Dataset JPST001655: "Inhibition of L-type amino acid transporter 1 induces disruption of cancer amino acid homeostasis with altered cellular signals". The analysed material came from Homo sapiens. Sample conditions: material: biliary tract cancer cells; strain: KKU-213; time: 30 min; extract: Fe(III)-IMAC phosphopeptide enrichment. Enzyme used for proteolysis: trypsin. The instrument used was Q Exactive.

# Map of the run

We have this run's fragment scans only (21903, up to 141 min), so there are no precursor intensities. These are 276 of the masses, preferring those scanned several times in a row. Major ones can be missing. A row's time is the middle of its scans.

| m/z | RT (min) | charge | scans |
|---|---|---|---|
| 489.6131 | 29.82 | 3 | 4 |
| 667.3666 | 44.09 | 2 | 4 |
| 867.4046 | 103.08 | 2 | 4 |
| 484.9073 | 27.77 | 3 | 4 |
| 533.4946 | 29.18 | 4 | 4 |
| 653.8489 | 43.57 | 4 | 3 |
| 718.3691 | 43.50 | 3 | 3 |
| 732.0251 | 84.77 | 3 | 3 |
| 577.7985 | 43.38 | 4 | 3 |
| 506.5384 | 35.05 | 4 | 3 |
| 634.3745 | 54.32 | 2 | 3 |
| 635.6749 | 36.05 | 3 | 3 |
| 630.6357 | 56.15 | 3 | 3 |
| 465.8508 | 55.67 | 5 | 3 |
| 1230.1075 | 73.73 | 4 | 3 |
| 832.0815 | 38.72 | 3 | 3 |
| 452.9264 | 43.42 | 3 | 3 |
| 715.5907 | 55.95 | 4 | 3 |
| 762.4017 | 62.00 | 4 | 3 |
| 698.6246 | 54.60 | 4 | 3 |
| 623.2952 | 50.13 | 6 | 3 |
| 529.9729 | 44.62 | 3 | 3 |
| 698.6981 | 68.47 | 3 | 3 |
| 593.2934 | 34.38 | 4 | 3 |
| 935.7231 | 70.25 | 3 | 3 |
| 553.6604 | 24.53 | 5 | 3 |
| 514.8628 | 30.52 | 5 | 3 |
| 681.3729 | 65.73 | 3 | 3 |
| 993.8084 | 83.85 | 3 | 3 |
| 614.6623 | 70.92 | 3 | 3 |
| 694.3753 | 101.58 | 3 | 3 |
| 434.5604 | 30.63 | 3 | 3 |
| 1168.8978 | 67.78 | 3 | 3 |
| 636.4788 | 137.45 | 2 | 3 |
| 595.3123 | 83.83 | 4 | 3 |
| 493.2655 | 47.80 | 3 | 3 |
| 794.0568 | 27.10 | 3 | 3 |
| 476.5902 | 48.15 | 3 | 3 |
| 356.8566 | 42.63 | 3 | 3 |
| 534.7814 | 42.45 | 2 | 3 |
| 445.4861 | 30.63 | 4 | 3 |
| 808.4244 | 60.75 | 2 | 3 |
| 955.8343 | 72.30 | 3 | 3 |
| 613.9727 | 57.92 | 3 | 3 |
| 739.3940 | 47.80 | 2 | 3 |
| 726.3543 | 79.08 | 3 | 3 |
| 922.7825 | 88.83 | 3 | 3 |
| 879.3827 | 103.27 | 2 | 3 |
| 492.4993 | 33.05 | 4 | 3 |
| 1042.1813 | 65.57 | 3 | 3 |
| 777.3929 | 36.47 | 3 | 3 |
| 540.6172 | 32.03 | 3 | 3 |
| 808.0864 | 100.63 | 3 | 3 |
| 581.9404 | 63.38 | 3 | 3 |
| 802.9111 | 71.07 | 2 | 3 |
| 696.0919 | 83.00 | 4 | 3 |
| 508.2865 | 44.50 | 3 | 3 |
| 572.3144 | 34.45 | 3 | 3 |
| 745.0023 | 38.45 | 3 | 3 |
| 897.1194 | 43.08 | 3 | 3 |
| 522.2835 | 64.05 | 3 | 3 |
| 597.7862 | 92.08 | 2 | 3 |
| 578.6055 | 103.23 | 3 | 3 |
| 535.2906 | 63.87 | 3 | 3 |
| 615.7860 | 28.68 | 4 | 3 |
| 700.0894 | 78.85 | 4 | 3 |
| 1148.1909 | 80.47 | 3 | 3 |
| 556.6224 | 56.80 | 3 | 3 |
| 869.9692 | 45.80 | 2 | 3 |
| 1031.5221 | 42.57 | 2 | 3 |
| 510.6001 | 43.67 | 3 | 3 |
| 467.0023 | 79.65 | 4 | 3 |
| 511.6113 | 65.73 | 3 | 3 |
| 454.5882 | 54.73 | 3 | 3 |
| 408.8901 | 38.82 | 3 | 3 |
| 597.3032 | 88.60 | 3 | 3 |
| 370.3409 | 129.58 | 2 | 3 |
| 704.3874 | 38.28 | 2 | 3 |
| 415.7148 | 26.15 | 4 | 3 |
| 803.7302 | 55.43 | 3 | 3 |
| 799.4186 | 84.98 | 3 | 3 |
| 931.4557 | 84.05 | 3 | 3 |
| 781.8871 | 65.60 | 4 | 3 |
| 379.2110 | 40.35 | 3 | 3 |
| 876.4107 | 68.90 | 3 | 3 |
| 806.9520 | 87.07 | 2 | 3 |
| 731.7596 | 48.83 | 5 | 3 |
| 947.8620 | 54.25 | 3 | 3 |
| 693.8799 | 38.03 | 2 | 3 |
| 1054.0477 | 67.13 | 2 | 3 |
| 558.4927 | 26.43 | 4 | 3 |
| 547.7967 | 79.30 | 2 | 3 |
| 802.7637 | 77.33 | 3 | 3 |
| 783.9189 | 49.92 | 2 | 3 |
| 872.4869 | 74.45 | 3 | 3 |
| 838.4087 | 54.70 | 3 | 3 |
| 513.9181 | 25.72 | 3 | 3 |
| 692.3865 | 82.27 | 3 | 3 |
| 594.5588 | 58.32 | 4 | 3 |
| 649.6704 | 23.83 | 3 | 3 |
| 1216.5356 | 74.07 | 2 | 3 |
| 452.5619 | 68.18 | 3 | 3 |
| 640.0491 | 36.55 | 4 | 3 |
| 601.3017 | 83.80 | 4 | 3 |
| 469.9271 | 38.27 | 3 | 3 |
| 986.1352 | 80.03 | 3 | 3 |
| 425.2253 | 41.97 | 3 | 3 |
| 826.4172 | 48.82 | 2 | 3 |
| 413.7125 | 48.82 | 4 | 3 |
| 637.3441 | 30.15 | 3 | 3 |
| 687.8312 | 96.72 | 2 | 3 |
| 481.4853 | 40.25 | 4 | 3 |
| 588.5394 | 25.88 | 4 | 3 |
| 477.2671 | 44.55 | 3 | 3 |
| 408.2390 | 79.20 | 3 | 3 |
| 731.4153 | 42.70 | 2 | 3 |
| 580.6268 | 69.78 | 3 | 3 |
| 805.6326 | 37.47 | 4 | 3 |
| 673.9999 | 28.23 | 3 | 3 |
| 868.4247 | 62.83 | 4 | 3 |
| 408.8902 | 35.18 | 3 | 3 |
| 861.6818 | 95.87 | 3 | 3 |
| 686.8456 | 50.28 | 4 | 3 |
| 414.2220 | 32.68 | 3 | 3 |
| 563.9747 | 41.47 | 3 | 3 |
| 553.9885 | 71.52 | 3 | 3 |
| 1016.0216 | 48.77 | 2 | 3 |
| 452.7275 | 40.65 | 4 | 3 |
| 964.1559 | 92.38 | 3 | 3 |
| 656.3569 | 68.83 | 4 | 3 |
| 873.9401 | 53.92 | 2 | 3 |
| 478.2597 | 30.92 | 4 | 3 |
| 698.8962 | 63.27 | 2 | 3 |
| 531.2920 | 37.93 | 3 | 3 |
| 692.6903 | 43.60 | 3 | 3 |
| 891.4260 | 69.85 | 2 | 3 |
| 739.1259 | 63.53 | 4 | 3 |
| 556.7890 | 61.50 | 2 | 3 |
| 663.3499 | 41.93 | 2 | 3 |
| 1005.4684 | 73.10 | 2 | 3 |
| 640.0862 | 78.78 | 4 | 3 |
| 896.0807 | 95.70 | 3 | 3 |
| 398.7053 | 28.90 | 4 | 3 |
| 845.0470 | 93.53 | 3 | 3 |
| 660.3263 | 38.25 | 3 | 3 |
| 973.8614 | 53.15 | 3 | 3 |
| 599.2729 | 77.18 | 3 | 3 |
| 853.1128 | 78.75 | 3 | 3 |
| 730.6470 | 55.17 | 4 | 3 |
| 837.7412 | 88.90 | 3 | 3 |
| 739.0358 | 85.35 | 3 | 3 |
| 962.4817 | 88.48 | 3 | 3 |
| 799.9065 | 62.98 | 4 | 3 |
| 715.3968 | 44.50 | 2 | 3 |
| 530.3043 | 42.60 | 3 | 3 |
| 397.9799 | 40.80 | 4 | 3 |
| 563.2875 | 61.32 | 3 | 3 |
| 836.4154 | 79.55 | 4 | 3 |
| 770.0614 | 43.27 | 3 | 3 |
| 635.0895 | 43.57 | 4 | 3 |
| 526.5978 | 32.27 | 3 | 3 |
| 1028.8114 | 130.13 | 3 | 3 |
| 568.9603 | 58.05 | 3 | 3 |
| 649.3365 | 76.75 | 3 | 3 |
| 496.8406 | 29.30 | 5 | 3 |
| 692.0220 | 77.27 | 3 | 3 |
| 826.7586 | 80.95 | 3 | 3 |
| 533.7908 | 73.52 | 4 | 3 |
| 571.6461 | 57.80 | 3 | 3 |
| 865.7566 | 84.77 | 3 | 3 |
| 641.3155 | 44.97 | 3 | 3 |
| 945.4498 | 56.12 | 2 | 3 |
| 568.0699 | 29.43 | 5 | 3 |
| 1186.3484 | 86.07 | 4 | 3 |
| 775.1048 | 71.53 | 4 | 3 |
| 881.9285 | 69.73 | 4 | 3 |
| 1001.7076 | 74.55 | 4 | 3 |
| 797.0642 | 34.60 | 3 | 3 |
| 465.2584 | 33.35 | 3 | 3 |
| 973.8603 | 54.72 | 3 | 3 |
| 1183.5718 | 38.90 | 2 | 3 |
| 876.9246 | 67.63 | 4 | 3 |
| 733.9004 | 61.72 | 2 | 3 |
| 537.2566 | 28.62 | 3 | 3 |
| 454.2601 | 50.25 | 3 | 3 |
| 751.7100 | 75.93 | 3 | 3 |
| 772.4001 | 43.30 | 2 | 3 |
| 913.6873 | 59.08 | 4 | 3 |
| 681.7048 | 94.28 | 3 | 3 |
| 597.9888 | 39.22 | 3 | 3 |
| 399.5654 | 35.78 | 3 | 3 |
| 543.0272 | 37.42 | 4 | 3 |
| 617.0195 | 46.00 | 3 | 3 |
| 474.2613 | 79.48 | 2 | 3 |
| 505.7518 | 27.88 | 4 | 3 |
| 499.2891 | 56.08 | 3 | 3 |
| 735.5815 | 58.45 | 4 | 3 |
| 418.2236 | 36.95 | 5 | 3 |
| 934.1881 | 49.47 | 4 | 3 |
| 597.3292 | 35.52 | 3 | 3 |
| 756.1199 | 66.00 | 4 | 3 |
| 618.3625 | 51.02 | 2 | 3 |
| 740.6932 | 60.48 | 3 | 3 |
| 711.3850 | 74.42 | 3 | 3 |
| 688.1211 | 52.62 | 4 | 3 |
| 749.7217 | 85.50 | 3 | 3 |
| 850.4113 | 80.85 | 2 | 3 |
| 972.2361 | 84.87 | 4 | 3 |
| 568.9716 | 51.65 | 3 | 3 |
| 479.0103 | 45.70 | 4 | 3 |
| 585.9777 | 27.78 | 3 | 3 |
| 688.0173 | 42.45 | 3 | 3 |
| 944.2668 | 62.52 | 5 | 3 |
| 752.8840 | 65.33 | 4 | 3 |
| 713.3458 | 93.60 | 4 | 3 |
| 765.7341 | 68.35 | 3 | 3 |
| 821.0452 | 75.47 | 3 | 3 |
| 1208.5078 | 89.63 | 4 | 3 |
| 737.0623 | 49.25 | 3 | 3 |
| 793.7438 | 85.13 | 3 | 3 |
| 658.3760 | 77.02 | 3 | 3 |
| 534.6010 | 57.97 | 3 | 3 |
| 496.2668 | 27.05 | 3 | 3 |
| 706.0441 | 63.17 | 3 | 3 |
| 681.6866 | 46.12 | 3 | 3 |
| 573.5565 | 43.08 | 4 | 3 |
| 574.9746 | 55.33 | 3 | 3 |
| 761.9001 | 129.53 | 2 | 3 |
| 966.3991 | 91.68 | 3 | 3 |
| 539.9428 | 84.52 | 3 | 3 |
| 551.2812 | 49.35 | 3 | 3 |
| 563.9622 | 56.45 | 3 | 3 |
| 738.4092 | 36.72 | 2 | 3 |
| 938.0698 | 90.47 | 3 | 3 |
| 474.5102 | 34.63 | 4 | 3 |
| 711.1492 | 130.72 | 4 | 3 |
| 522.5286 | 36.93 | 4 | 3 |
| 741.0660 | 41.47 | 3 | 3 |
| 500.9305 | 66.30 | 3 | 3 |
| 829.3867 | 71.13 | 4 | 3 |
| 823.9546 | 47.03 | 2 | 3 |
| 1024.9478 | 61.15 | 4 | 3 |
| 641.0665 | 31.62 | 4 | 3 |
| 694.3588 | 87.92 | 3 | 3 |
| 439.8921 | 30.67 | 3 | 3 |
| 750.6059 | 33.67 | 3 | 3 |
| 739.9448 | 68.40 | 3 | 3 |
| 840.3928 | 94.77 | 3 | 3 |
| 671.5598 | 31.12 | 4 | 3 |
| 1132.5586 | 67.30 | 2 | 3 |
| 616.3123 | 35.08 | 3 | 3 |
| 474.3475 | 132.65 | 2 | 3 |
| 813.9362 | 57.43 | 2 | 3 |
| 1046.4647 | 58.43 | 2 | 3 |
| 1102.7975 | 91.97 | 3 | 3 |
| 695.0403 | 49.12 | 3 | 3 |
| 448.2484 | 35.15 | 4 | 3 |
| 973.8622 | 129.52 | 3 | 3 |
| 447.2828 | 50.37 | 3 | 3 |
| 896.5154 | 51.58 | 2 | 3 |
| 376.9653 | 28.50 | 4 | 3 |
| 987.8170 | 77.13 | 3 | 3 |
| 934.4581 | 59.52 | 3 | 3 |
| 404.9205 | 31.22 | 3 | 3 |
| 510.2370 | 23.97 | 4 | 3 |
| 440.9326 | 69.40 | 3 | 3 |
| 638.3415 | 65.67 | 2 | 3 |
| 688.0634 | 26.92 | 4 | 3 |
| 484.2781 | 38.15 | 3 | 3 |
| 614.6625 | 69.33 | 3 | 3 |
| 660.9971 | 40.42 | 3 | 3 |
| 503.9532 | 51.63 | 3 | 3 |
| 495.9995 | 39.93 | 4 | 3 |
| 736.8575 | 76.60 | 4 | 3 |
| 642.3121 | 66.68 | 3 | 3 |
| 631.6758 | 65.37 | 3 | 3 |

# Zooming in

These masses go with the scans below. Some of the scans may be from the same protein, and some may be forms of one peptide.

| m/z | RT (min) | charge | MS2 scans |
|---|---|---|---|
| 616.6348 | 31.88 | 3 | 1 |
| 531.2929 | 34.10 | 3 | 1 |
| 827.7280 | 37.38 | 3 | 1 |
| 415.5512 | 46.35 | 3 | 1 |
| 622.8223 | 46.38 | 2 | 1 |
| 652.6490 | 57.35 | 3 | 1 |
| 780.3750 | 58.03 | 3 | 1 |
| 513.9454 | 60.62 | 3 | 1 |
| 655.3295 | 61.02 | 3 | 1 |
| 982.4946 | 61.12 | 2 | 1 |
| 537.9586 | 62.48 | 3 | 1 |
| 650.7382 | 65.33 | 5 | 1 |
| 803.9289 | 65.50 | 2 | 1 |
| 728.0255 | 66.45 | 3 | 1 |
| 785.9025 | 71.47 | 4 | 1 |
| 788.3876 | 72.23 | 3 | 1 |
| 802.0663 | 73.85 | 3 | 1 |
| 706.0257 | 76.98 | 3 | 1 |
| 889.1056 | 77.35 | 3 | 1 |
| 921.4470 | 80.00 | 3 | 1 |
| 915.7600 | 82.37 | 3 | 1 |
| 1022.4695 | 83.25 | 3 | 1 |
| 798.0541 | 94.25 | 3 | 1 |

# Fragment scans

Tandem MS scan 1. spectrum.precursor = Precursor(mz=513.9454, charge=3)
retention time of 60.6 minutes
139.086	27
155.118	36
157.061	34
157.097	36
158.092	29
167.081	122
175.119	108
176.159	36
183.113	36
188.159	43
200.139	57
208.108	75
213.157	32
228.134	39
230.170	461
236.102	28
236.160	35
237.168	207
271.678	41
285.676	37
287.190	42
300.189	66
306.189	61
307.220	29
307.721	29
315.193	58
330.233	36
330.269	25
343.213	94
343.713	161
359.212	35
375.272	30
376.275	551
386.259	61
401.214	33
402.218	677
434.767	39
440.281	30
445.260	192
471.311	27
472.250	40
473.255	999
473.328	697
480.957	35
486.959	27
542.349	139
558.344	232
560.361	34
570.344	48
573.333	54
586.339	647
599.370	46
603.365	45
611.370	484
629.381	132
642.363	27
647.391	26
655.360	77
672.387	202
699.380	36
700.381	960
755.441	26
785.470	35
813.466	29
Interpretation: [+229.1629]-GDALNLSS[+79.9663]PK[+229.1629]
Reliability: probable
Competing matches: [+229.1629]-GDALNLS[+79.9663]SPK[+229.1629] (unlikely)
The doubt is over which residue is modified.
What each peak is for the first candidate: internal LN-CO (200.139), internal LN (228.134), tag ion (230.170), y2²⁺ (237.168), y3-H3PO4²⁺ (271.678), b1 (287.190), y4-H3PO4²⁺ (315.193), y1 (376.275), b2 (402.218), a3 (445.260), b3 (473.255), y2 (473.328), y3-H3PO4 (542.349), a4 (558.344), b4 (586.339), y4-H3PO4 (629.381), a5 (672.387), b5 (700.381), a6 (785.470), b6 (813.466)

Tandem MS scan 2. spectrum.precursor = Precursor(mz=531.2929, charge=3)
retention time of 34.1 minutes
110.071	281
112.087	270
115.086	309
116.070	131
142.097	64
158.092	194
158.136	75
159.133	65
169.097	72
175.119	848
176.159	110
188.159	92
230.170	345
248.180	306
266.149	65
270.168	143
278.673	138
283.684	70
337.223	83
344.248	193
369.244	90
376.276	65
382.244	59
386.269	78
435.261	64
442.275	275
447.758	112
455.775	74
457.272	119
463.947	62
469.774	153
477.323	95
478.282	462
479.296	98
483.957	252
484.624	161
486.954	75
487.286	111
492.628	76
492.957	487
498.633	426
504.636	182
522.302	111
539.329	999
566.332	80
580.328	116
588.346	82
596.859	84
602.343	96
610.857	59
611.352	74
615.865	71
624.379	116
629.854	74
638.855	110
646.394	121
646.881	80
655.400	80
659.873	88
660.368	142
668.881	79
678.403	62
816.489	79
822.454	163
Interpretation: [+229.1629]-RTS[+79.9663]VGSRPPAVR
Reliability: likely
Competing matches: [+229.1629]-RT[+79.9663]SVGSRPPAVR (unlikely)
The doubt is over which residue is modified.
What each peak is for the first candidate: R-NH3 immonium (112.087), y1-NH3 (158.092), internal PA (169.097), y1 (175.119), tag ion (230.170), internal PPA (266.149), y5²⁺ (270.168), b3-H3PO4²⁺ (278.673), b1 (386.269), y4 (442.275), y9²⁺ (469.774), b7-H3PO4²⁺ (478.282), parent-H3PO4³⁺ (498.633), y5-NH3 (522.302), y5 (539.329), b10-H3PO4²⁺ (610.857), b4-H3PO4 (655.400), y6-NH3 (678.403), y8-NH3 (822.454)

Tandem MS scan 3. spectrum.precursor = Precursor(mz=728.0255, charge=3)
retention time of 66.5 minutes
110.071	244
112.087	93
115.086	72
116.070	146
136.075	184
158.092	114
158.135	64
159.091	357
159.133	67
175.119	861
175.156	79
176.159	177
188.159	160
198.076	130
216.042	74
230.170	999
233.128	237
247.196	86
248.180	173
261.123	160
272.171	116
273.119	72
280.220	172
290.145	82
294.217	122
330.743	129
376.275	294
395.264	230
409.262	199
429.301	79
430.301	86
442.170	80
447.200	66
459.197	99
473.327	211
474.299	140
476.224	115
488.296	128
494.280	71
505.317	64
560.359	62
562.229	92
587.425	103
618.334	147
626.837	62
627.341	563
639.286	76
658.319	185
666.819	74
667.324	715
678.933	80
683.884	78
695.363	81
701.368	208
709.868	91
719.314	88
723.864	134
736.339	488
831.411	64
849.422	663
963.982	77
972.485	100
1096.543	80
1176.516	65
Interpretation: [+229.1629]-K[+229.1629]TEGTY[+79.9663]DLPYWDR
Reliability: probable
Competing matches: [+229.1629]-K[+229.1629]TEGT[+79.9663]YDLPYWDR (unlikely)
The doubt is over which residue is modified.
What each peak is for the first candidate: R-NH3 immonium (112.087), Y immonium (136.075), y1-NH3 (158.092), W immonium (159.091), y1 (175.119), Y(ph) immonium (216.042), tag ion (230.170), internal PY-CO (233.128), internal PY (261.123), y2-NH3 (273.119), y2 (290.145), b1²⁺ (294.217), b3²⁺ (409.262), internal PYW (447.200), y3-NH3 (459.197), y3 (476.224), b5²⁺ (488.296), internal PYWD (562.229), b1 (587.425), y4 (639.286), b7-H2O²⁺ (658.319), b7²⁺ (667.324), parent-H3PO4³⁺ (695.363), y5-NH3 (719.314), b8²⁺ (723.864), y5 (736.339), y6-H2O (831.411), y6 (849.422)

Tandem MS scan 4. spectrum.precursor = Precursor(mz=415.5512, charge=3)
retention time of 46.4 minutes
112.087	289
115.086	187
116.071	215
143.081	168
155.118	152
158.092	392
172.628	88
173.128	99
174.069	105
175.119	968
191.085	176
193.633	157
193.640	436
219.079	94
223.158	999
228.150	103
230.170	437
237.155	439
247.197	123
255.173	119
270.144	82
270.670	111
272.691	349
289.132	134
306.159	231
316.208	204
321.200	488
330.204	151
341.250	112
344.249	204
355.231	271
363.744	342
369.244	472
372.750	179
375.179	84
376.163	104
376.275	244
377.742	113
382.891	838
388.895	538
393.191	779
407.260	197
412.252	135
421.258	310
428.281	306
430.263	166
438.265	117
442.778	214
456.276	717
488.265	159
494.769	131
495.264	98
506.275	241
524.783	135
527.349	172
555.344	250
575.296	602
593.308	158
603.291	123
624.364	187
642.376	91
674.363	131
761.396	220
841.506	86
Interpretation: [+229.1629]-RSVS[+79.9663]LSMR
Reliability: confident
What each peak is: R-NH3 immonium (112.087), y1-NH3 (158.092), y1 (175.119), internal SM-CO (191.085), b1²⁺ (193.640), internal SM (219.079), b2-H2O²⁺ (228.150), tag ion (230.170), b2²⁺ (237.155), y2-NH3 (289.132), y2 (306.159), b4-H3PO4²⁺ (321.200), y3-H2O (375.179), y3-NH3 (376.163), b5-H3PO4²⁺ (377.742), parent-H3PO4³⁺ (382.891), y3 (393.191), b6-H3PO4²⁺ (421.258), b2-NH3 (456.276), y4-H2O (488.265), y4 (506.275), b3-NH3 (555.344), y5-H3PO4 (575.296), y6-H3PO4 (674.363), y7-H3PO4 (761.396), b6-H3PO4 (841.506)

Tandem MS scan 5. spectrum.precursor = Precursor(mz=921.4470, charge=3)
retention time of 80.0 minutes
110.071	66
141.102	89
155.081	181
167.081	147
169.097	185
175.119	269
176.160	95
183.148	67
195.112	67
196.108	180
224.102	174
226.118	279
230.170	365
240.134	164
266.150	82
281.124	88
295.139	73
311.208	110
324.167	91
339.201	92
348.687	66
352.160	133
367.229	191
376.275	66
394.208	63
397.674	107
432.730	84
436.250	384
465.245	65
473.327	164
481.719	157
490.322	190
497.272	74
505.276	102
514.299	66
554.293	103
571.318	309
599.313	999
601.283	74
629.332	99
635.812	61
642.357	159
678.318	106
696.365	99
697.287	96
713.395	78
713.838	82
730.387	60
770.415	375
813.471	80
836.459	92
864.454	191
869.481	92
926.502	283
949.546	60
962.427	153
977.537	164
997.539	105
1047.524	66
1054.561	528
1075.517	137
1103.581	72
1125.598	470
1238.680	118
Interpretation: [+229.1629]-HS[+79.9663]YPPALGS[+79.9663]PGALAGAGVGAAGPLER
Reliability: confident
What each peak is: H immonium (110.071), internal PA-CO (141.102), internal PG (155.081), internal PA (169.097), y1 (175.119), internal PP (195.112), internal PGA (226.118), tag ion (230.170), internal PPA (266.150), internal PALG (339.201), b4-H3PO4²⁺ (348.687), b1 (367.229), b4²⁺ (397.674), b6-H3PO4²⁺ (432.730), b2-H3PO4 (436.250), b6²⁺ (481.719), y4-NH3 (497.272), y4 (514.299), y5-NH3 (554.293), y5 (571.318), b3-H3PO4 (599.313), b9-H3PO4²⁺ (601.283), y6 (642.357), b11-H3PO4²⁺ (678.318), b4-H3PO4 (696.365), b3 (697.287), y7 (713.395), b12-H3PO4²⁺ (713.838), y8 (770.415), b6-H3PO4 (864.454), y9 (869.481), y10 (926.502), b6 (962.427), b7-H3PO4 (977.537), y11 (997.539), b21-H3PO4²⁺ (1047.524), y12 (1054.561), b7 (1075.517), y13 (1125.598), y14 (1238.680)

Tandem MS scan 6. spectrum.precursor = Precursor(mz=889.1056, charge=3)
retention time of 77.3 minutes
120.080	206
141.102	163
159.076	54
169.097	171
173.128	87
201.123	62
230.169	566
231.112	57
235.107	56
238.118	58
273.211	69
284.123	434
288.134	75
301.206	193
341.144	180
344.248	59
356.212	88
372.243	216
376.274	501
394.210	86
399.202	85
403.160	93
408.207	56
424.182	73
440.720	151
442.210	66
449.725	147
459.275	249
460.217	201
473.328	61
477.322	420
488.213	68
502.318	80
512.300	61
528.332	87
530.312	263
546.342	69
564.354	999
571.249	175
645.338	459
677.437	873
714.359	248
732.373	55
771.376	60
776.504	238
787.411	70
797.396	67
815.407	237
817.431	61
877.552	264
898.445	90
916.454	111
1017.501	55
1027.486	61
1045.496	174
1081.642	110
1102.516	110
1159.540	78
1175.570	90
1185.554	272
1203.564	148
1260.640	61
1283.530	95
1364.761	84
Interpretation: [+229.1629]-AASADST[+79.9663]TEGTPADGFTVLSTK[+229.1629]
Reliability: likely
Competing matches: [+229.1629]-AASADS[+79.9663]TTEGTPADGFTVLSTK[+229.1629] (unlikely); [+229.1629]-AASADSTT[+79.9663]EGTPADGFTVLSTK[+229.1629] (unlikely)
The doubt is over which residue is modified.
What each peak is for the first candidate: F immonium (120.080), internal PA-CO (141.102), internal AS (159.076), internal PA (169.097), internal TV-CO (173.128), internal TV (201.123), tag ion (230.169), a1 (273.211), internal PAD (284.123), b1 (301.206), internal PADG (341.144), a2 (344.248), b2 (372.243), y1 (376.274), b3 (459.275), y2 (477.322), internal PADGF (488.213), a4 (502.318), b4-H2O (512.300), b4 (530.312), y3-H2O (546.342), y3 (564.354), b5 (645.338), y4 (677.437), b6-H2O (714.359), b6 (732.373), y5 (776.504), b7-H3PO4 (815.407), y14-H2O²⁺ (817.431), y6 (877.552), b8-H3PO4 (916.454), b9-H3PO4 (1045.496), y8 (1081.642), b10-H3PO4 (1102.516), b11-H3PO4 (1203.564), b11-H2O (1283.530), y11 (1364.761)

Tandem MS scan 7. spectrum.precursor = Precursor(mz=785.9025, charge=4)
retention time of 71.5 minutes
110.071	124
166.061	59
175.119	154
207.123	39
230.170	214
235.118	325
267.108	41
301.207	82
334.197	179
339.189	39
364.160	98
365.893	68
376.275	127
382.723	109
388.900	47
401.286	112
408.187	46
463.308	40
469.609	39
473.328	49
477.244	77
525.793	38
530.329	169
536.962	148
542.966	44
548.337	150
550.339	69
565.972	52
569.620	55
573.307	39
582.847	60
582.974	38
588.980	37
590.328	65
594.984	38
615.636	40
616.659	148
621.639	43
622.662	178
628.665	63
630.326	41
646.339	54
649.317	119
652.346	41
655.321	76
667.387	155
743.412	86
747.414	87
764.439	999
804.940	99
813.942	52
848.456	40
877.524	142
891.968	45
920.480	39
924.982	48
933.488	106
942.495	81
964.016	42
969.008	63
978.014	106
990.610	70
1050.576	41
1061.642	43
Interpretation: [+229.1629]-APS[+79.9663]RK[+229.1629]DSLESDS[+79.9663]STAIIPHELIR
Reliability: unlikely
Competing matches: [+229.1629]-APS[+79.9663]RK[+229.1629]DSLESDSST[+79.9663]AIIPHELIR (unlikely); [+229.1629]-APS[+79.9663]RK[+229.1629]DSLESDSS[+79.9663]TAIIPHELIR (unlikely)
The doubt is over which residue is modified.
What each peak is for the first candidate: H immonium (110.071), y1 (175.119), internal PH-CO (207.123), tag ion (230.170), internal PH (235.118), internal HE (267.108), b1 (301.207), y5²⁺ (334.197), internal PHE (364.160), y6²⁺ (382.723), y3 (401.286), internal IPHE (477.244), y4 (530.329), b6-H3PO4²⁺ (548.337), internal PHELI (590.328), y5 (667.387), y6-NH3 (747.414), y6 (764.439), b11-H3PO4²⁺ (813.942), y7 (877.524), y8 (990.610), y9 (1061.642)

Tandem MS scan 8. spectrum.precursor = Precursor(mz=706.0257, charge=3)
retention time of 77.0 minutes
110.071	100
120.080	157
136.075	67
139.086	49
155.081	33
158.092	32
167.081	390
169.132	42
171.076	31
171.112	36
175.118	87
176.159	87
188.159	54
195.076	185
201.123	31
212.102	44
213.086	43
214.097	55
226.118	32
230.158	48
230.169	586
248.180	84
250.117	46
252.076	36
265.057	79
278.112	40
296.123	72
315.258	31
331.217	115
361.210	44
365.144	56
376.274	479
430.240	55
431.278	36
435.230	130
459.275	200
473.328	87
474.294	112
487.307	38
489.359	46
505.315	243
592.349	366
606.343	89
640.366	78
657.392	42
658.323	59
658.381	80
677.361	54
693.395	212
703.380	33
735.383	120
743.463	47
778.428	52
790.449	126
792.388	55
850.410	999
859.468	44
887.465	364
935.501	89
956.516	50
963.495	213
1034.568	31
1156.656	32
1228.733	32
Interpretation: [+229.1629]-TQFEDLVPS[+79.9663]PTSEK[+229.1629]
Reliability: confident
What each peak is: F immonium (120.080), tag ion (230.169), internal PS[+79.9663] (265.057), b1 (331.217), y1 (376.274), y6-H3PO4²⁺ (430.240), a2 (431.278), b2 (459.275), y2-H2O (487.307), y2 (505.315), y3 (592.349), b3 (606.343), y4 (693.395), b4 (735.383), y5 (790.449), b5 (850.410), y6-H3PO4 (859.468), a6 (935.501), y7-H3PO4 (956.516), b6 (963.495)

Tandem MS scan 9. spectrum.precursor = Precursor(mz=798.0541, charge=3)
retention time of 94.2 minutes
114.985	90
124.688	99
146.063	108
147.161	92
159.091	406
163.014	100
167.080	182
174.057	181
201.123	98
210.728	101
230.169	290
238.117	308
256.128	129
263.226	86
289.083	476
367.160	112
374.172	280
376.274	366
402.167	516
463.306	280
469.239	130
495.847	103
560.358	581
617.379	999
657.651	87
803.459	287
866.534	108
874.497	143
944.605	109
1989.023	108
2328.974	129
Interpretation: [+42.0106]-MDLVGVAS[+79.9663]PEPGTAAAWGPSK[+229.1629]
Reliability: likely
Competing matches: [+42.0106]-MDLVGVASPEPGT[+79.9663]AAAWGPSK[+229.1629] (unlikely)
The doubt is over which residue is modified.
What each peak is for the first candidate: a1 (146.063), W immonium (159.091), b1 (174.057), tag ion (230.169), internal PGT-H2O (238.117), internal PGT (256.128), b2 (289.083), a3 (374.172), y1 (376.274), b3 (402.167), y2 (463.306), internal PGTAAA (469.239), y3 (560.358), y4 (617.379), y5 (803.459), y6 (874.497)

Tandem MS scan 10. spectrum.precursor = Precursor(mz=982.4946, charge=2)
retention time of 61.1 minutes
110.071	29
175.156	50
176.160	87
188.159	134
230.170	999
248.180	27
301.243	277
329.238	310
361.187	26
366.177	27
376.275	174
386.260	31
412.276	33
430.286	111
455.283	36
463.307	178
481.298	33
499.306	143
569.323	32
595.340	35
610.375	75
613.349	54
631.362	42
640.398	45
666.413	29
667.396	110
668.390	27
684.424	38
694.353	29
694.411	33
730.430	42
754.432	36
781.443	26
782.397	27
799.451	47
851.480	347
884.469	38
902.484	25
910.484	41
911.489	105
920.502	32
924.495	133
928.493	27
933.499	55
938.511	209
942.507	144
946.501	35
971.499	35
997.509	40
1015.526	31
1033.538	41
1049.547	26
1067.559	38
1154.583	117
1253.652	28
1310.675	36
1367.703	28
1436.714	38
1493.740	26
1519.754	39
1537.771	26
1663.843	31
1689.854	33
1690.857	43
Interpretation: [+229.1629]-VTS[+79.9663]GGVSESPSGFSK[+229.1629]
Reliability: confident
What each peak is: tag ion (230.170), a1 (301.243), b1 (329.238), y1 (376.275), b2-H2O (412.276), b2 (430.286), y2 (463.307), b3-H3PO4 (499.306), y3 (610.375), b5-H3PO4 (613.349), y4 (667.396), y5 (754.432), b7-H3PO4 (799.451), y6 (851.480), y7-H2O (920.502), b8-H3PO4 (928.493), parent-H3PO4²⁺ (933.499), y7 (938.511), b9-H3PO4 (1015.526), y8-H2O (1049.547), y8 (1067.559), y9 (1154.583), y10 (1253.652), y11 (1310.675), y12 (1367.703), y13-H3PO4 (1436.714), y14-H3PO4 (1537.771)

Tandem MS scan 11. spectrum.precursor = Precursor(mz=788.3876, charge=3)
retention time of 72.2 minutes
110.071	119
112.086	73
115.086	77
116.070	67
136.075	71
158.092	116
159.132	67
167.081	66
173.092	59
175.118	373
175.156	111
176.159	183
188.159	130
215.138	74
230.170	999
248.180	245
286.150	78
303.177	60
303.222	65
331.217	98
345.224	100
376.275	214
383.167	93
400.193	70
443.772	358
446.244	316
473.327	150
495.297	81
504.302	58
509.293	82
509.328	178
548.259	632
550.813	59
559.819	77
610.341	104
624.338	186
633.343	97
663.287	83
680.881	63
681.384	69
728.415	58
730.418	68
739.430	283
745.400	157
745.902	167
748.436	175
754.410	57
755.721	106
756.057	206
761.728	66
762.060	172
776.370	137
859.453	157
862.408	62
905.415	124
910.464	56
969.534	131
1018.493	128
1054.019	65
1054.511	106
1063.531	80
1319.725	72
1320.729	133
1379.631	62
Interpretation: [+229.1629]-TDK[+229.1629]T[+79.9663]MTELEIDMNQR
Reliability: confident
What each peak is: R-NH3 immonium (112.086), y1-NH3 (158.092), y1 (175.118), tag ion (230.170), y2-NH3 (286.150), y2 (303.177), a1 (303.222), b1 (331.217), y3-NH3 (400.193), b4-H3PO4²⁺ (443.772), b2 (446.244), b5-H3PO4²⁺ (509.293), y4 (548.259), b6-H3PO4²⁺ (559.819), b7-H3PO4²⁺ (624.338), y5 (663.287), b8-H3PO4²⁺ (680.881), b8-H3PO4²⁺ isotope (681.384), b9-H3PO4²⁺ (745.400), b9-H3PO4²⁺ isotope (745.902), parent-H3PO4³⁺ (755.721), parent-H3PO4³⁺ isotope (756.057), y6 (776.370), b11-H3PO4²⁺ (859.453), y7 (905.415), y13-H3PO4²⁺ (910.464), y8 (1018.493), y11 (1379.631)

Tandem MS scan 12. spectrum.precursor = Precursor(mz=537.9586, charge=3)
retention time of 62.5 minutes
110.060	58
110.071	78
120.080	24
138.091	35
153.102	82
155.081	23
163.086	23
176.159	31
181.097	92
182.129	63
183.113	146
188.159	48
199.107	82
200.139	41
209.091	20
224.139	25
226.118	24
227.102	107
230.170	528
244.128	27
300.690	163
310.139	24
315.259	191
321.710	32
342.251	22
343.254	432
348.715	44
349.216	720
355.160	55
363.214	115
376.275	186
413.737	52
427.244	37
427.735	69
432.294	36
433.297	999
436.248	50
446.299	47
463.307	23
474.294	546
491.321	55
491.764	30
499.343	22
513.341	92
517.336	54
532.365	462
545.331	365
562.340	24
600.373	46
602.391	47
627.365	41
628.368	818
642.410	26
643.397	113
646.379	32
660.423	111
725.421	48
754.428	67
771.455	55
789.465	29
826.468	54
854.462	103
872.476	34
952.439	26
Interpretation: [+229.1629]-IMAT[+79.9663]PEQVGK[+229.1629]
Reliability: confident
What each peak is: internal PE-CO (199.107), internal PE-H2O (209.091), internal PE (227.102), tag ion (230.170), a1 (315.259), b1 (343.254), internal PEQ (355.160), y1 (376.275), y2 (433.297), a2 (446.299), b2 (474.294), a3 (517.336), y3 (532.365), b3 (545.331), b4-H3PO4 (628.368), y4-H2O (642.410), y4-NH3 (643.397), y4 (660.423), b5-H3PO4 (725.421), y5-H2O (771.455), y5 (789.465), b6-H3PO4 (854.462), b6 (952.439)

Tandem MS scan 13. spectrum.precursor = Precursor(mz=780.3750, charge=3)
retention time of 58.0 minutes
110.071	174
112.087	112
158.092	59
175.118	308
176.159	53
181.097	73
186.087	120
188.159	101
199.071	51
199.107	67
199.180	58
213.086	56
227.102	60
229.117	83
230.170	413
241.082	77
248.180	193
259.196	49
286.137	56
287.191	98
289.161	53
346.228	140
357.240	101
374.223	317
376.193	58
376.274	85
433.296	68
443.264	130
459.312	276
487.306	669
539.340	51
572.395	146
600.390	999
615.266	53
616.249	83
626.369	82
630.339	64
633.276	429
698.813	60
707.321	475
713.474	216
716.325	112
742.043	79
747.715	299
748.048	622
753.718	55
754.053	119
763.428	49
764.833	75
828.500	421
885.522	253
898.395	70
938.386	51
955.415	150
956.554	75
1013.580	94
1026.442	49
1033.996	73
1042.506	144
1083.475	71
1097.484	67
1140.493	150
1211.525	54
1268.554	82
Interpretation: [+229.1629]-GSLLLDGAGAGGAGGS[+79.9663]RPC[+57.0215]SNR
Reliability: confident
What each peak is: R-NH3 immonium (112.087), y1-NH3 (158.092), y1 (175.118), internal GAG (186.087), internal LD (229.117), tag ion (230.170), a1 (259.196), internal LDG (286.137), b1 (287.191), y2 (289.161), a2 (346.228), b2 (374.223), y3 (376.193), a3 (459.312), b3 (487.306), a4 (572.395), b4 (600.390), y5-H2O (615.266), y5-NH3 (616.249), y5 (633.276), y16-H3PO4²⁺ (707.321), b5 (713.474), parent-H3PO4³⁺ (747.715), parent-H3PO4³⁺ isotope (748.048), y17-H3PO4²⁺ (764.833), b6 (828.500), b7 (885.522), b8 (956.554), b9 (1013.580)

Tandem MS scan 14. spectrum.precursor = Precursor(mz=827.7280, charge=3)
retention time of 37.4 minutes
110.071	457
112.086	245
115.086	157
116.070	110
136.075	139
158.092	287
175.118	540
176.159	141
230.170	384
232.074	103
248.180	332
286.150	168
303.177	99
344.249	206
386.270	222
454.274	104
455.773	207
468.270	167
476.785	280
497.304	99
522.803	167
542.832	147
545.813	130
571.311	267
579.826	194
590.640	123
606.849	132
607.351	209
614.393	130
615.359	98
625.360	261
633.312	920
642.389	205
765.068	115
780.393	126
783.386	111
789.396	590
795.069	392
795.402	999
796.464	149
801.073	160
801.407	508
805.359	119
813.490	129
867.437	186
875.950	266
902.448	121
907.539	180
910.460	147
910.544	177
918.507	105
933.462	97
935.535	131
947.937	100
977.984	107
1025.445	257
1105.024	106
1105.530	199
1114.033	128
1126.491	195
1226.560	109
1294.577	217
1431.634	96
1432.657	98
Interpretation: [+229.1629]-RGAQPGRHS[+79.9663]VTGYGDC[+57.0215]AVGAR
Reliability: confident
What each peak is: H immonium (110.071), R-NH3 immonium (112.086), Y immonium (136.075), y1-NH3 (158.092), y1 (175.118), tag ion (230.170), internal C[+57.0215]A (232.074), y3-NH3 (286.150), y3 (303.177), b1 (386.270), b7-NH3²⁺ (468.270), b7²⁺ (476.785), b3-NH3 (497.304), b9-H3PO4²⁺ (579.826), a4 (614.393), b4-NH3 (625.360), y6 (633.312), b4 (642.389), parent-H3PO4³⁺ (795.069), parent-H3PO4³⁺ isotope (795.402), b6 (796.464), y8 (805.359), b15-H3PO4²⁺ (875.950), b7-NH3 (935.535), y10 (1025.445), y11 (1126.491), y13-H3PO4 (1294.577), y14-H3PO4 (1431.634)

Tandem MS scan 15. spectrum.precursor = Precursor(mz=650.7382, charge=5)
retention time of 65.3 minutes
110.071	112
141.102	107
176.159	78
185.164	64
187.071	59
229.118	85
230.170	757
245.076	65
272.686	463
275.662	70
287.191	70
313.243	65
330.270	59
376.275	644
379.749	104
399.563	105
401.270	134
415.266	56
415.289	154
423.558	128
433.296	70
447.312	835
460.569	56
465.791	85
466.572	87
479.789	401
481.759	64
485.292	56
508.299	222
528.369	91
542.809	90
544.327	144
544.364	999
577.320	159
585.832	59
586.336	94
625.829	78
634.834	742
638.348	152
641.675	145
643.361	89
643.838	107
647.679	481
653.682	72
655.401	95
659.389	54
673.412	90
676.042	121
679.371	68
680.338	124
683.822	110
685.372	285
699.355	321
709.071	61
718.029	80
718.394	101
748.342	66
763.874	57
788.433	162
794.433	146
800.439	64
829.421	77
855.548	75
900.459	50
Interpretation: [+229.1629]-K[+229.1629]GNAEGS[+79.9663]S[+79.9663]DEEGK[+229.1629]LVIDEPAK[+229.1629]
Reliability: confident
What each peak is: tag ion (230.170), y3²⁺ (272.686), y1 (376.275), b3²⁺ (379.749), b4²⁺ (415.266), y2 (447.312), b5²⁺ (479.789), b6²⁺ (508.299), internal GK[+229.1629]L (528.369), b7-H3PO4²⁺ (542.809), internal EGK[+229.1629] (544.327), y3 (544.364), y4-H2O (655.401), y4 (673.412), b9-H3PO4²⁺ (683.822), b10-H3PO4²⁺ (748.342), y5 (788.433)

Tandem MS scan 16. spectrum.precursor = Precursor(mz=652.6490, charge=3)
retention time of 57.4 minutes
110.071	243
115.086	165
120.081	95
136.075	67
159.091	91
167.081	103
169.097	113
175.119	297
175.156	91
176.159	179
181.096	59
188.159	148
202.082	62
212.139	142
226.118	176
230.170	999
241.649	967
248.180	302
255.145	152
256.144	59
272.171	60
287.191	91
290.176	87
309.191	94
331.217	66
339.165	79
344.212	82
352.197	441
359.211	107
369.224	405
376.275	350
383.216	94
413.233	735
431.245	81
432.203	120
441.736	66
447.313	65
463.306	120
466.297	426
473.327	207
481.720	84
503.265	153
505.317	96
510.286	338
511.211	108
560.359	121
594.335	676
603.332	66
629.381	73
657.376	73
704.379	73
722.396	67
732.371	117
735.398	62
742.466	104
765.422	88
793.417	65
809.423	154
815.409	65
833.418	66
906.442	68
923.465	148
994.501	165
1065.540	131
Interpretation: [+229.1629]-GGS[+79.9663]PPWAANSQPQPPR
Reliability: confident
What each peak is: W immonium (159.091), y1 (175.119), tag ion (230.170), y2-NH3 (255.145), y2 (272.171), b1 (287.191), b2 (344.212), y3-NH3 (352.197), y3 (369.224), b3-H3PO4 (413.233), b4-H3PO4 (510.286), b3 (511.211), y5 (594.335), y6 (722.396), b6-H3PO4 (793.417), y7 (809.423), y8-NH3 (906.442), y8 (923.465), y9 (994.501), y10 (1065.540)

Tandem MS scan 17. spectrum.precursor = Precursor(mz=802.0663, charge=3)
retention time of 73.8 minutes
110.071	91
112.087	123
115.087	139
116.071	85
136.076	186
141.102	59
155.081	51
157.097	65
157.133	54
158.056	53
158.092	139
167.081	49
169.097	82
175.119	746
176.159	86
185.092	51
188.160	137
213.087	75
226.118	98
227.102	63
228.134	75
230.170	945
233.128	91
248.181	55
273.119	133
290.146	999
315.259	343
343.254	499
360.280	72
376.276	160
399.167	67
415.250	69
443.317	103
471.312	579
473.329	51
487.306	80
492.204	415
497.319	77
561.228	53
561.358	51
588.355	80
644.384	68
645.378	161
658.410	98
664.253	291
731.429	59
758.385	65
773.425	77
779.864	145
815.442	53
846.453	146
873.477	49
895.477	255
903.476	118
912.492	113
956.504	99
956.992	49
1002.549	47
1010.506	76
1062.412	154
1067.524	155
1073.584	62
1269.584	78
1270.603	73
Interpretation: [+229.1629]-SVATGPMT[+79.9663]PQAAAPPAFPEVR
Reliability: probable
What each peak is: R-NH3 immonium (112.087), y1-NH3 (158.092), y1 (175.119), tag ion (230.170), b3 (487.306), b4 (588.355), b5 (645.378), y7 (815.442), b7 (873.477), y8-NH3 (895.477), y8 (912.492), b8-H3PO4 (956.504)

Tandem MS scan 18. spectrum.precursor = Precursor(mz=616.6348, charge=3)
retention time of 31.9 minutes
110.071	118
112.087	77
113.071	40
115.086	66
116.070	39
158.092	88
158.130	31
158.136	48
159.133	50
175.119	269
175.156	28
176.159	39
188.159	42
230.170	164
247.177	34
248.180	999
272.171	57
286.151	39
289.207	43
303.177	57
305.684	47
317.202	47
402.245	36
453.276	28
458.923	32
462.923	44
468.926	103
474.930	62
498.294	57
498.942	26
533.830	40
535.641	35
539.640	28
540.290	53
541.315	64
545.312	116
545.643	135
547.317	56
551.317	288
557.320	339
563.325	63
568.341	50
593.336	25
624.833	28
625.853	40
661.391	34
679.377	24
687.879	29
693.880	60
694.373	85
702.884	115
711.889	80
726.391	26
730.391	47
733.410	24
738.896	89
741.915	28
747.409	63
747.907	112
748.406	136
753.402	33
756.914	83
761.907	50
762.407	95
Interpretation: no peptide assigned

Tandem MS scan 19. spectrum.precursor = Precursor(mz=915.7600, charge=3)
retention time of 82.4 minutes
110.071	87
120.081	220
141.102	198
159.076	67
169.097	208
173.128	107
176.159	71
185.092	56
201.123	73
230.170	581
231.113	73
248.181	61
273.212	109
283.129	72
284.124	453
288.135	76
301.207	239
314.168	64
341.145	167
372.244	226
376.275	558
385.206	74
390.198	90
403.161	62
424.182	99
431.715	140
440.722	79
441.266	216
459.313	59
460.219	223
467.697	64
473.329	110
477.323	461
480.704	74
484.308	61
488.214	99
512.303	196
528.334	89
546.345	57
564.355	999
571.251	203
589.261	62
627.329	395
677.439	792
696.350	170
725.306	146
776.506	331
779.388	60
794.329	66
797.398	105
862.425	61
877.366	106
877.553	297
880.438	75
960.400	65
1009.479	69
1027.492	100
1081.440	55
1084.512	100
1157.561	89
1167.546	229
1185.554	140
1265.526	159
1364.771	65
Interpretation: [+229.1629]-AAS[+79.9663]ADS[+79.9663]TTEGTPADGFTVLSTK[+229.1629]
Reliability: possible
Competing matches: [+229.1629]-AAS[+79.9663]ADSTTEGT[+79.9663]PADGFTVLSTK[+229.1629] (unlikely); [+229.1629]-AAS[+79.9663]ADST[+79.9663]TEGTPADGFTVLSTK[+229.1629] (unlikely); [+229.1629]-AAS[+79.9663]ADSTT[+79.9663]EGTPADGFTVLSTK[+229.1629] (unlikely)
The doubt is over which residue is modified.
What each peak is for the first candidate: F immonium (120.081), internal PA-CO (141.102), internal GT (159.076), internal PA (169.097), internal TV-CO (173.128), internal TV (201.123), tag ion (230.170), a1 (273.212), internal PAD (284.124), b1 (301.207), internal PADG (341.145), b2 (372.244), y1 (376.275), b3-H3PO4 (441.266), y2-H2O (459.313), y2 (477.323), internal PADGF (488.214), b4-H3PO4 (512.303), y3-H2O (546.345), y3 (564.355), internal PADGFT (589.261), b5-H3PO4 (627.329), y4 (677.439), b5 (725.306), y5 (776.506), b6-H3PO4 (794.329), y6 (877.553), y11 (1364.771)

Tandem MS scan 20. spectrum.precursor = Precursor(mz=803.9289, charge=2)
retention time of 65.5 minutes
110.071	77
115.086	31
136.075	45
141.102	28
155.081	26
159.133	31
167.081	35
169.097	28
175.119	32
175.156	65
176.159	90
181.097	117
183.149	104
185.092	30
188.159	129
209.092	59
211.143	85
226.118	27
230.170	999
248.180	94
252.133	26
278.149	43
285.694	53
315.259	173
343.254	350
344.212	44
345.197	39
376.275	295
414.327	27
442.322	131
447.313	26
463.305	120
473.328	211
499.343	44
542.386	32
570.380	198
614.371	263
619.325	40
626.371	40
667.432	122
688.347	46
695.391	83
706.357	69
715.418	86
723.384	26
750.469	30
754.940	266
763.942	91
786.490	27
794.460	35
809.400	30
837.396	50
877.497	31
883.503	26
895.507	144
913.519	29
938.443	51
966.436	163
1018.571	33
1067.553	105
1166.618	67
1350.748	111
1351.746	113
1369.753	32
Interpretation: [+229.1629]-LVGDTVS[+79.9663]YSK[+229.1629]
Reliability: confident
What each peak is: Y immonium (136.075), tag ion (230.170), a1 (315.259), b1 (343.254), y1 (376.275), a2 (414.327), b2 (442.322), y2 (463.305), b3 (499.343), b4 (614.371), y3 (626.371), y4-H3PO4 (695.391), b5 (715.418), parent-H3PO4²⁺ (754.940), y5-H3PO4 (794.460), b7-H3PO4 (883.503), y6-H3PO4 (895.507), y8-H3PO4 (1067.553), y9-H3PO4 (1166.618)

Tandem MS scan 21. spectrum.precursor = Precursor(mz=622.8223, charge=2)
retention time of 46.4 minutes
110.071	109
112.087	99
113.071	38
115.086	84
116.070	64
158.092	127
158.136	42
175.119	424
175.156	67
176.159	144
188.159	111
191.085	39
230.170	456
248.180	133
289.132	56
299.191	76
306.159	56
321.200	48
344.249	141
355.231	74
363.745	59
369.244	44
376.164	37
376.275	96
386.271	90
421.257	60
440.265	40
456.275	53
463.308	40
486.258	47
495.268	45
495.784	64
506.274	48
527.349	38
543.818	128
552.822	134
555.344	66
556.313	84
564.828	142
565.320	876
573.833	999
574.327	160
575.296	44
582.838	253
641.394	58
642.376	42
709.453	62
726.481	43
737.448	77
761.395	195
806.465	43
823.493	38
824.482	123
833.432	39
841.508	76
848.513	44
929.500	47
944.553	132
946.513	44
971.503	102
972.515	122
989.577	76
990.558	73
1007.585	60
The same neutral mass as scan 4, in a different charge state and at about the same time. Recurring here: scan 4's y1, y2 and y4.
Interpretation: [+229.1629]-RSVS[+79.9663]LSMR
Reliability: confident
What each peak is: R-NH3 immonium (112.087), y1-NH3 (158.092), y1 (175.119), tag ion (230.170), y2-NH3 (289.132), y2 (306.159), b4-H3PO4²⁺ (321.200), y3-NH3 (376.164), b1 (386.271), b6-H3PO4²⁺ (421.257), b2-NH3 (456.275), y4 (506.274), b3-NH3 (555.344), parent-H3PO4²⁺ (573.833), y5-H3PO4 (575.296), b4-H3PO4 (641.394), y7-H3PO4 (761.395), b6-H3PO4 (841.508)

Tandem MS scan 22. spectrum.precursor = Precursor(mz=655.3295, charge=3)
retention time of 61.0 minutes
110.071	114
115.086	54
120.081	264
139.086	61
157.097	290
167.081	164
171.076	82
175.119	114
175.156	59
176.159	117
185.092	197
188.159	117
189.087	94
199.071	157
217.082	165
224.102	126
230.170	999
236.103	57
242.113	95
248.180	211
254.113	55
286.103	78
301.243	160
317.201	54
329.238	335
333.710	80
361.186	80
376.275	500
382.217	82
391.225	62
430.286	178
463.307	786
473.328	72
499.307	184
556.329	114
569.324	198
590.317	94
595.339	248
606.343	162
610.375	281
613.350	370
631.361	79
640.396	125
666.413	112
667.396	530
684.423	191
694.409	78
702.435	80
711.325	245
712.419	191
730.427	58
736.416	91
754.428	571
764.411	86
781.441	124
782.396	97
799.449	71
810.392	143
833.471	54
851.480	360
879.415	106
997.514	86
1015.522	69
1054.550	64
The same neutral mass as scan 10, in a different charge state and at about the same time. The peaks in common include scan 10's b1, b2, y1, y2, y3, y4, y5 and y6.
Interpretation: [+229.1629]-VTS[+79.9663]GGVSESPSGFSK[+229.1629]
Reliability: confident
What each peak is: F immonium (120.081), internal GV (157.097), internal SP-H2O (167.081), internal SP (185.092), internal SE-CO (189.087), internal SE-H2O (199.071), internal SE (217.082), internal PSG-H2O (224.102), tag ion (230.170), internal PSG (242.113), a1 (301.243), b1 (329.238), y1 (376.275), b2 (430.286), y2 (463.307), b3-H3PO4 (499.307), b4-H3PO4 (556.329), y3 (610.375), b5-H3PO4 (613.350), y4 (667.396), b5 (711.325), b6-H3PO4 (712.419), y5-H2O (736.416), y5 (754.428), a6 (782.396), b7-H3PO4 (799.449), b6 (810.392), y6-H2O (833.471), y6 (851.480), b7-H2O (879.415), b9-H3PO4 (1015.522)

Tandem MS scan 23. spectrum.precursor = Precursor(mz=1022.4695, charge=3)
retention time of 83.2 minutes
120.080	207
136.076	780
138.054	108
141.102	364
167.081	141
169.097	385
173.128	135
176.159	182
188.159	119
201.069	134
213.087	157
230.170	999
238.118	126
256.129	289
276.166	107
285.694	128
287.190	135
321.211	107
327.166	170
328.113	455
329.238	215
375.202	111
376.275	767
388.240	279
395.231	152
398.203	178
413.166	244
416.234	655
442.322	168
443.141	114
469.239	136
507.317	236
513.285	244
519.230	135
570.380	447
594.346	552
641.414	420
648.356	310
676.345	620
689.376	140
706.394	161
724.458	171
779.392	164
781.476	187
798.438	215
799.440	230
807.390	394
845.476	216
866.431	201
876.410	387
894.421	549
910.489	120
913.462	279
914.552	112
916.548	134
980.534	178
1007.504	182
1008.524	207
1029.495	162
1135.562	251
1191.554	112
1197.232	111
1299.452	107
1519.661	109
Interpretation: [+229.1629]-GEPYMSIQPAEDPDDYDDGFSMK[+229.1629]
Reliability: confident
What each peak is: F immonium (120.080), Y immonium (136.076), internal PA-CO (141.102), internal PA (169.097), internal DP (213.087), tag ion (230.170), b1 (287.190), internal DPD (328.113), y1 (376.275), a2 (388.240), internal PAED (413.166), b2 (416.234), internal DPDD (443.141), y2 (507.317), b3 (513.285), y3 (594.346), a4 (648.356), b4 (676.345), a5 (779.392), y5 (798.438), b5 (807.390), a6 (866.431), b6-H2O (876.410), b6 (894.421), y6 (913.462), b7 (1007.504), b8 (1135.562), y8 (1191.554)

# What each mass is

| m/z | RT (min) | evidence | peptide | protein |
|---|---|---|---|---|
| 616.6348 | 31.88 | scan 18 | no label | - |
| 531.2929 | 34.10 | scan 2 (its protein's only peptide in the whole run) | [+229.1629]-RTS[+79.9663]VGSRPPAVR (site uncertain) | FSD1L (rests on one peptide) |
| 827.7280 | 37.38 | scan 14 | [+229.1629]-RGAQPGRHS[+79.9663]VTGYGDC[+57.0215]AVGAR | AJUBA |
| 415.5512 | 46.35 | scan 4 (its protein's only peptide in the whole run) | [+229.1629]-RSVS[+79.9663]LSMR | BNIP3L (rests on one peptide) |
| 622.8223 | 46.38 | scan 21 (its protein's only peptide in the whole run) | [+229.1629]-RSVS[+79.9663]LSMR | BNIP3L (rests on one peptide) |
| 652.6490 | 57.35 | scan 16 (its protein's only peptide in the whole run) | [+229.1629]-GGS[+79.9663]PPWAANSQPQPPR | MYLK (rests on one peptide) |
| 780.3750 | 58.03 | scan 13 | [+229.1629]-GSLLLDGAGAGGAGGS[+79.9663]RPC[+57.0215]SNR | AJUBA |
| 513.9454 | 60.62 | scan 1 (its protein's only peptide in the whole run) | [+229.1629]-GDALNLSS[+79.9663]PK[+229.1629] (site uncertain) | ZSCAN5A (or a close relative) (rests on one peptide) |
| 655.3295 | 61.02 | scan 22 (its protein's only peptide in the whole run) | [+229.1629]-VTS[+79.9663]GGVSESPSGFSK[+229.1629] | CHEK1 (rests on one peptide) |
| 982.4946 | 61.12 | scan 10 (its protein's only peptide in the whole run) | [+229.1629]-VTS[+79.9663]GGVSESPSGFSK[+229.1629] | CHEK1 (rests on one peptide) |
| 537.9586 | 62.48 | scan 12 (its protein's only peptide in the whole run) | [+229.1629]-IMAT[+79.9663]PEQVGK[+229.1629] | XRCC6 (rests on one peptide) |
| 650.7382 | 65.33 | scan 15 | [+229.1629]-K[+229.1629]GNAEGS[+79.9663]S[+79.9663]DEEGK[+229.1629]LVIDEPAK[+229.1629] | HDGF |
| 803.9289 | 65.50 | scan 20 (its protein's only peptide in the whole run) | [+229.1629]-LVGDTVS[+79.9663]YSK[+229.1629] | SLC20A2 (rests on one peptide) |
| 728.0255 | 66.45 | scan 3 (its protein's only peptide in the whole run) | [+229.1629]-K[+229.1629]TEGTY[+79.9663]DLPYWDR (site uncertain) | DCBLD2 (rests on one peptide) |
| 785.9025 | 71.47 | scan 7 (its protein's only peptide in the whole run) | [+229.1629]-APS[+79.9663]RK[+229.1629]DSLESDS[+79.9663]STAIIPHELIR (only a guess) | SUFU, if the peptide is right (rests on one peptide) |
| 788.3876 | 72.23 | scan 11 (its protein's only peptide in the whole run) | [+229.1629]-TDK[+229.1629]T[+79.9663]MTELEIDMNQR | USP5 (rests on one peptide) |
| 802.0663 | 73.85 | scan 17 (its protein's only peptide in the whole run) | [+229.1629]-SVATGPMT[+79.9663]PQAAAPPAFPEVR | GPRIN1 (rests on one peptide) |
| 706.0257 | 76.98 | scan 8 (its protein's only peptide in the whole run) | [+229.1629]-TQFEDLVPS[+79.9663]PTSEK[+229.1629] | DTNA (rests on one peptide) |
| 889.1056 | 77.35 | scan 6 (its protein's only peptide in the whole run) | [+229.1629]-AASADST[+79.9663]TEGTPADGFTVLSTK[+229.1629] (site uncertain) | MACROH2A1 (rests on one peptide) |
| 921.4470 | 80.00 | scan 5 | [+229.1629]-HS[+79.9663]YPPALGS[+79.9663]PGALAGAGVGAAGPLER | AJUBA |
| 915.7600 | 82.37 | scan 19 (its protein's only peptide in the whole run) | [+229.1629]-AAS[+79.9663]ADS[+79.9663]TTEGTPADGFTVLSTK[+229.1629] (site uncertain) | MACROH2A1 (rests on one peptide) |
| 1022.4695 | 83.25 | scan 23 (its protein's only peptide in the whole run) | [+229.1629]-GEPYMSIQPAEDPDDYDDGFSMK[+229.1629] | SMARCE1 (rests on one peptide) |
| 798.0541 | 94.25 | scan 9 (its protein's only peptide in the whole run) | [+42.0106]-MDLVGVAS[+79.9663]PEPGTAAAWGPSK[+229.1629] (site uncertain) | RIOK3 (rests on one peptide) |

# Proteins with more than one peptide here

- Scans 5, 13 and 14: 3 peptides of LIM domain-containing protein ajuba (AJUBA, Q96IF1). These scans cover residues 140-161 and 229-275 of its 538 residues.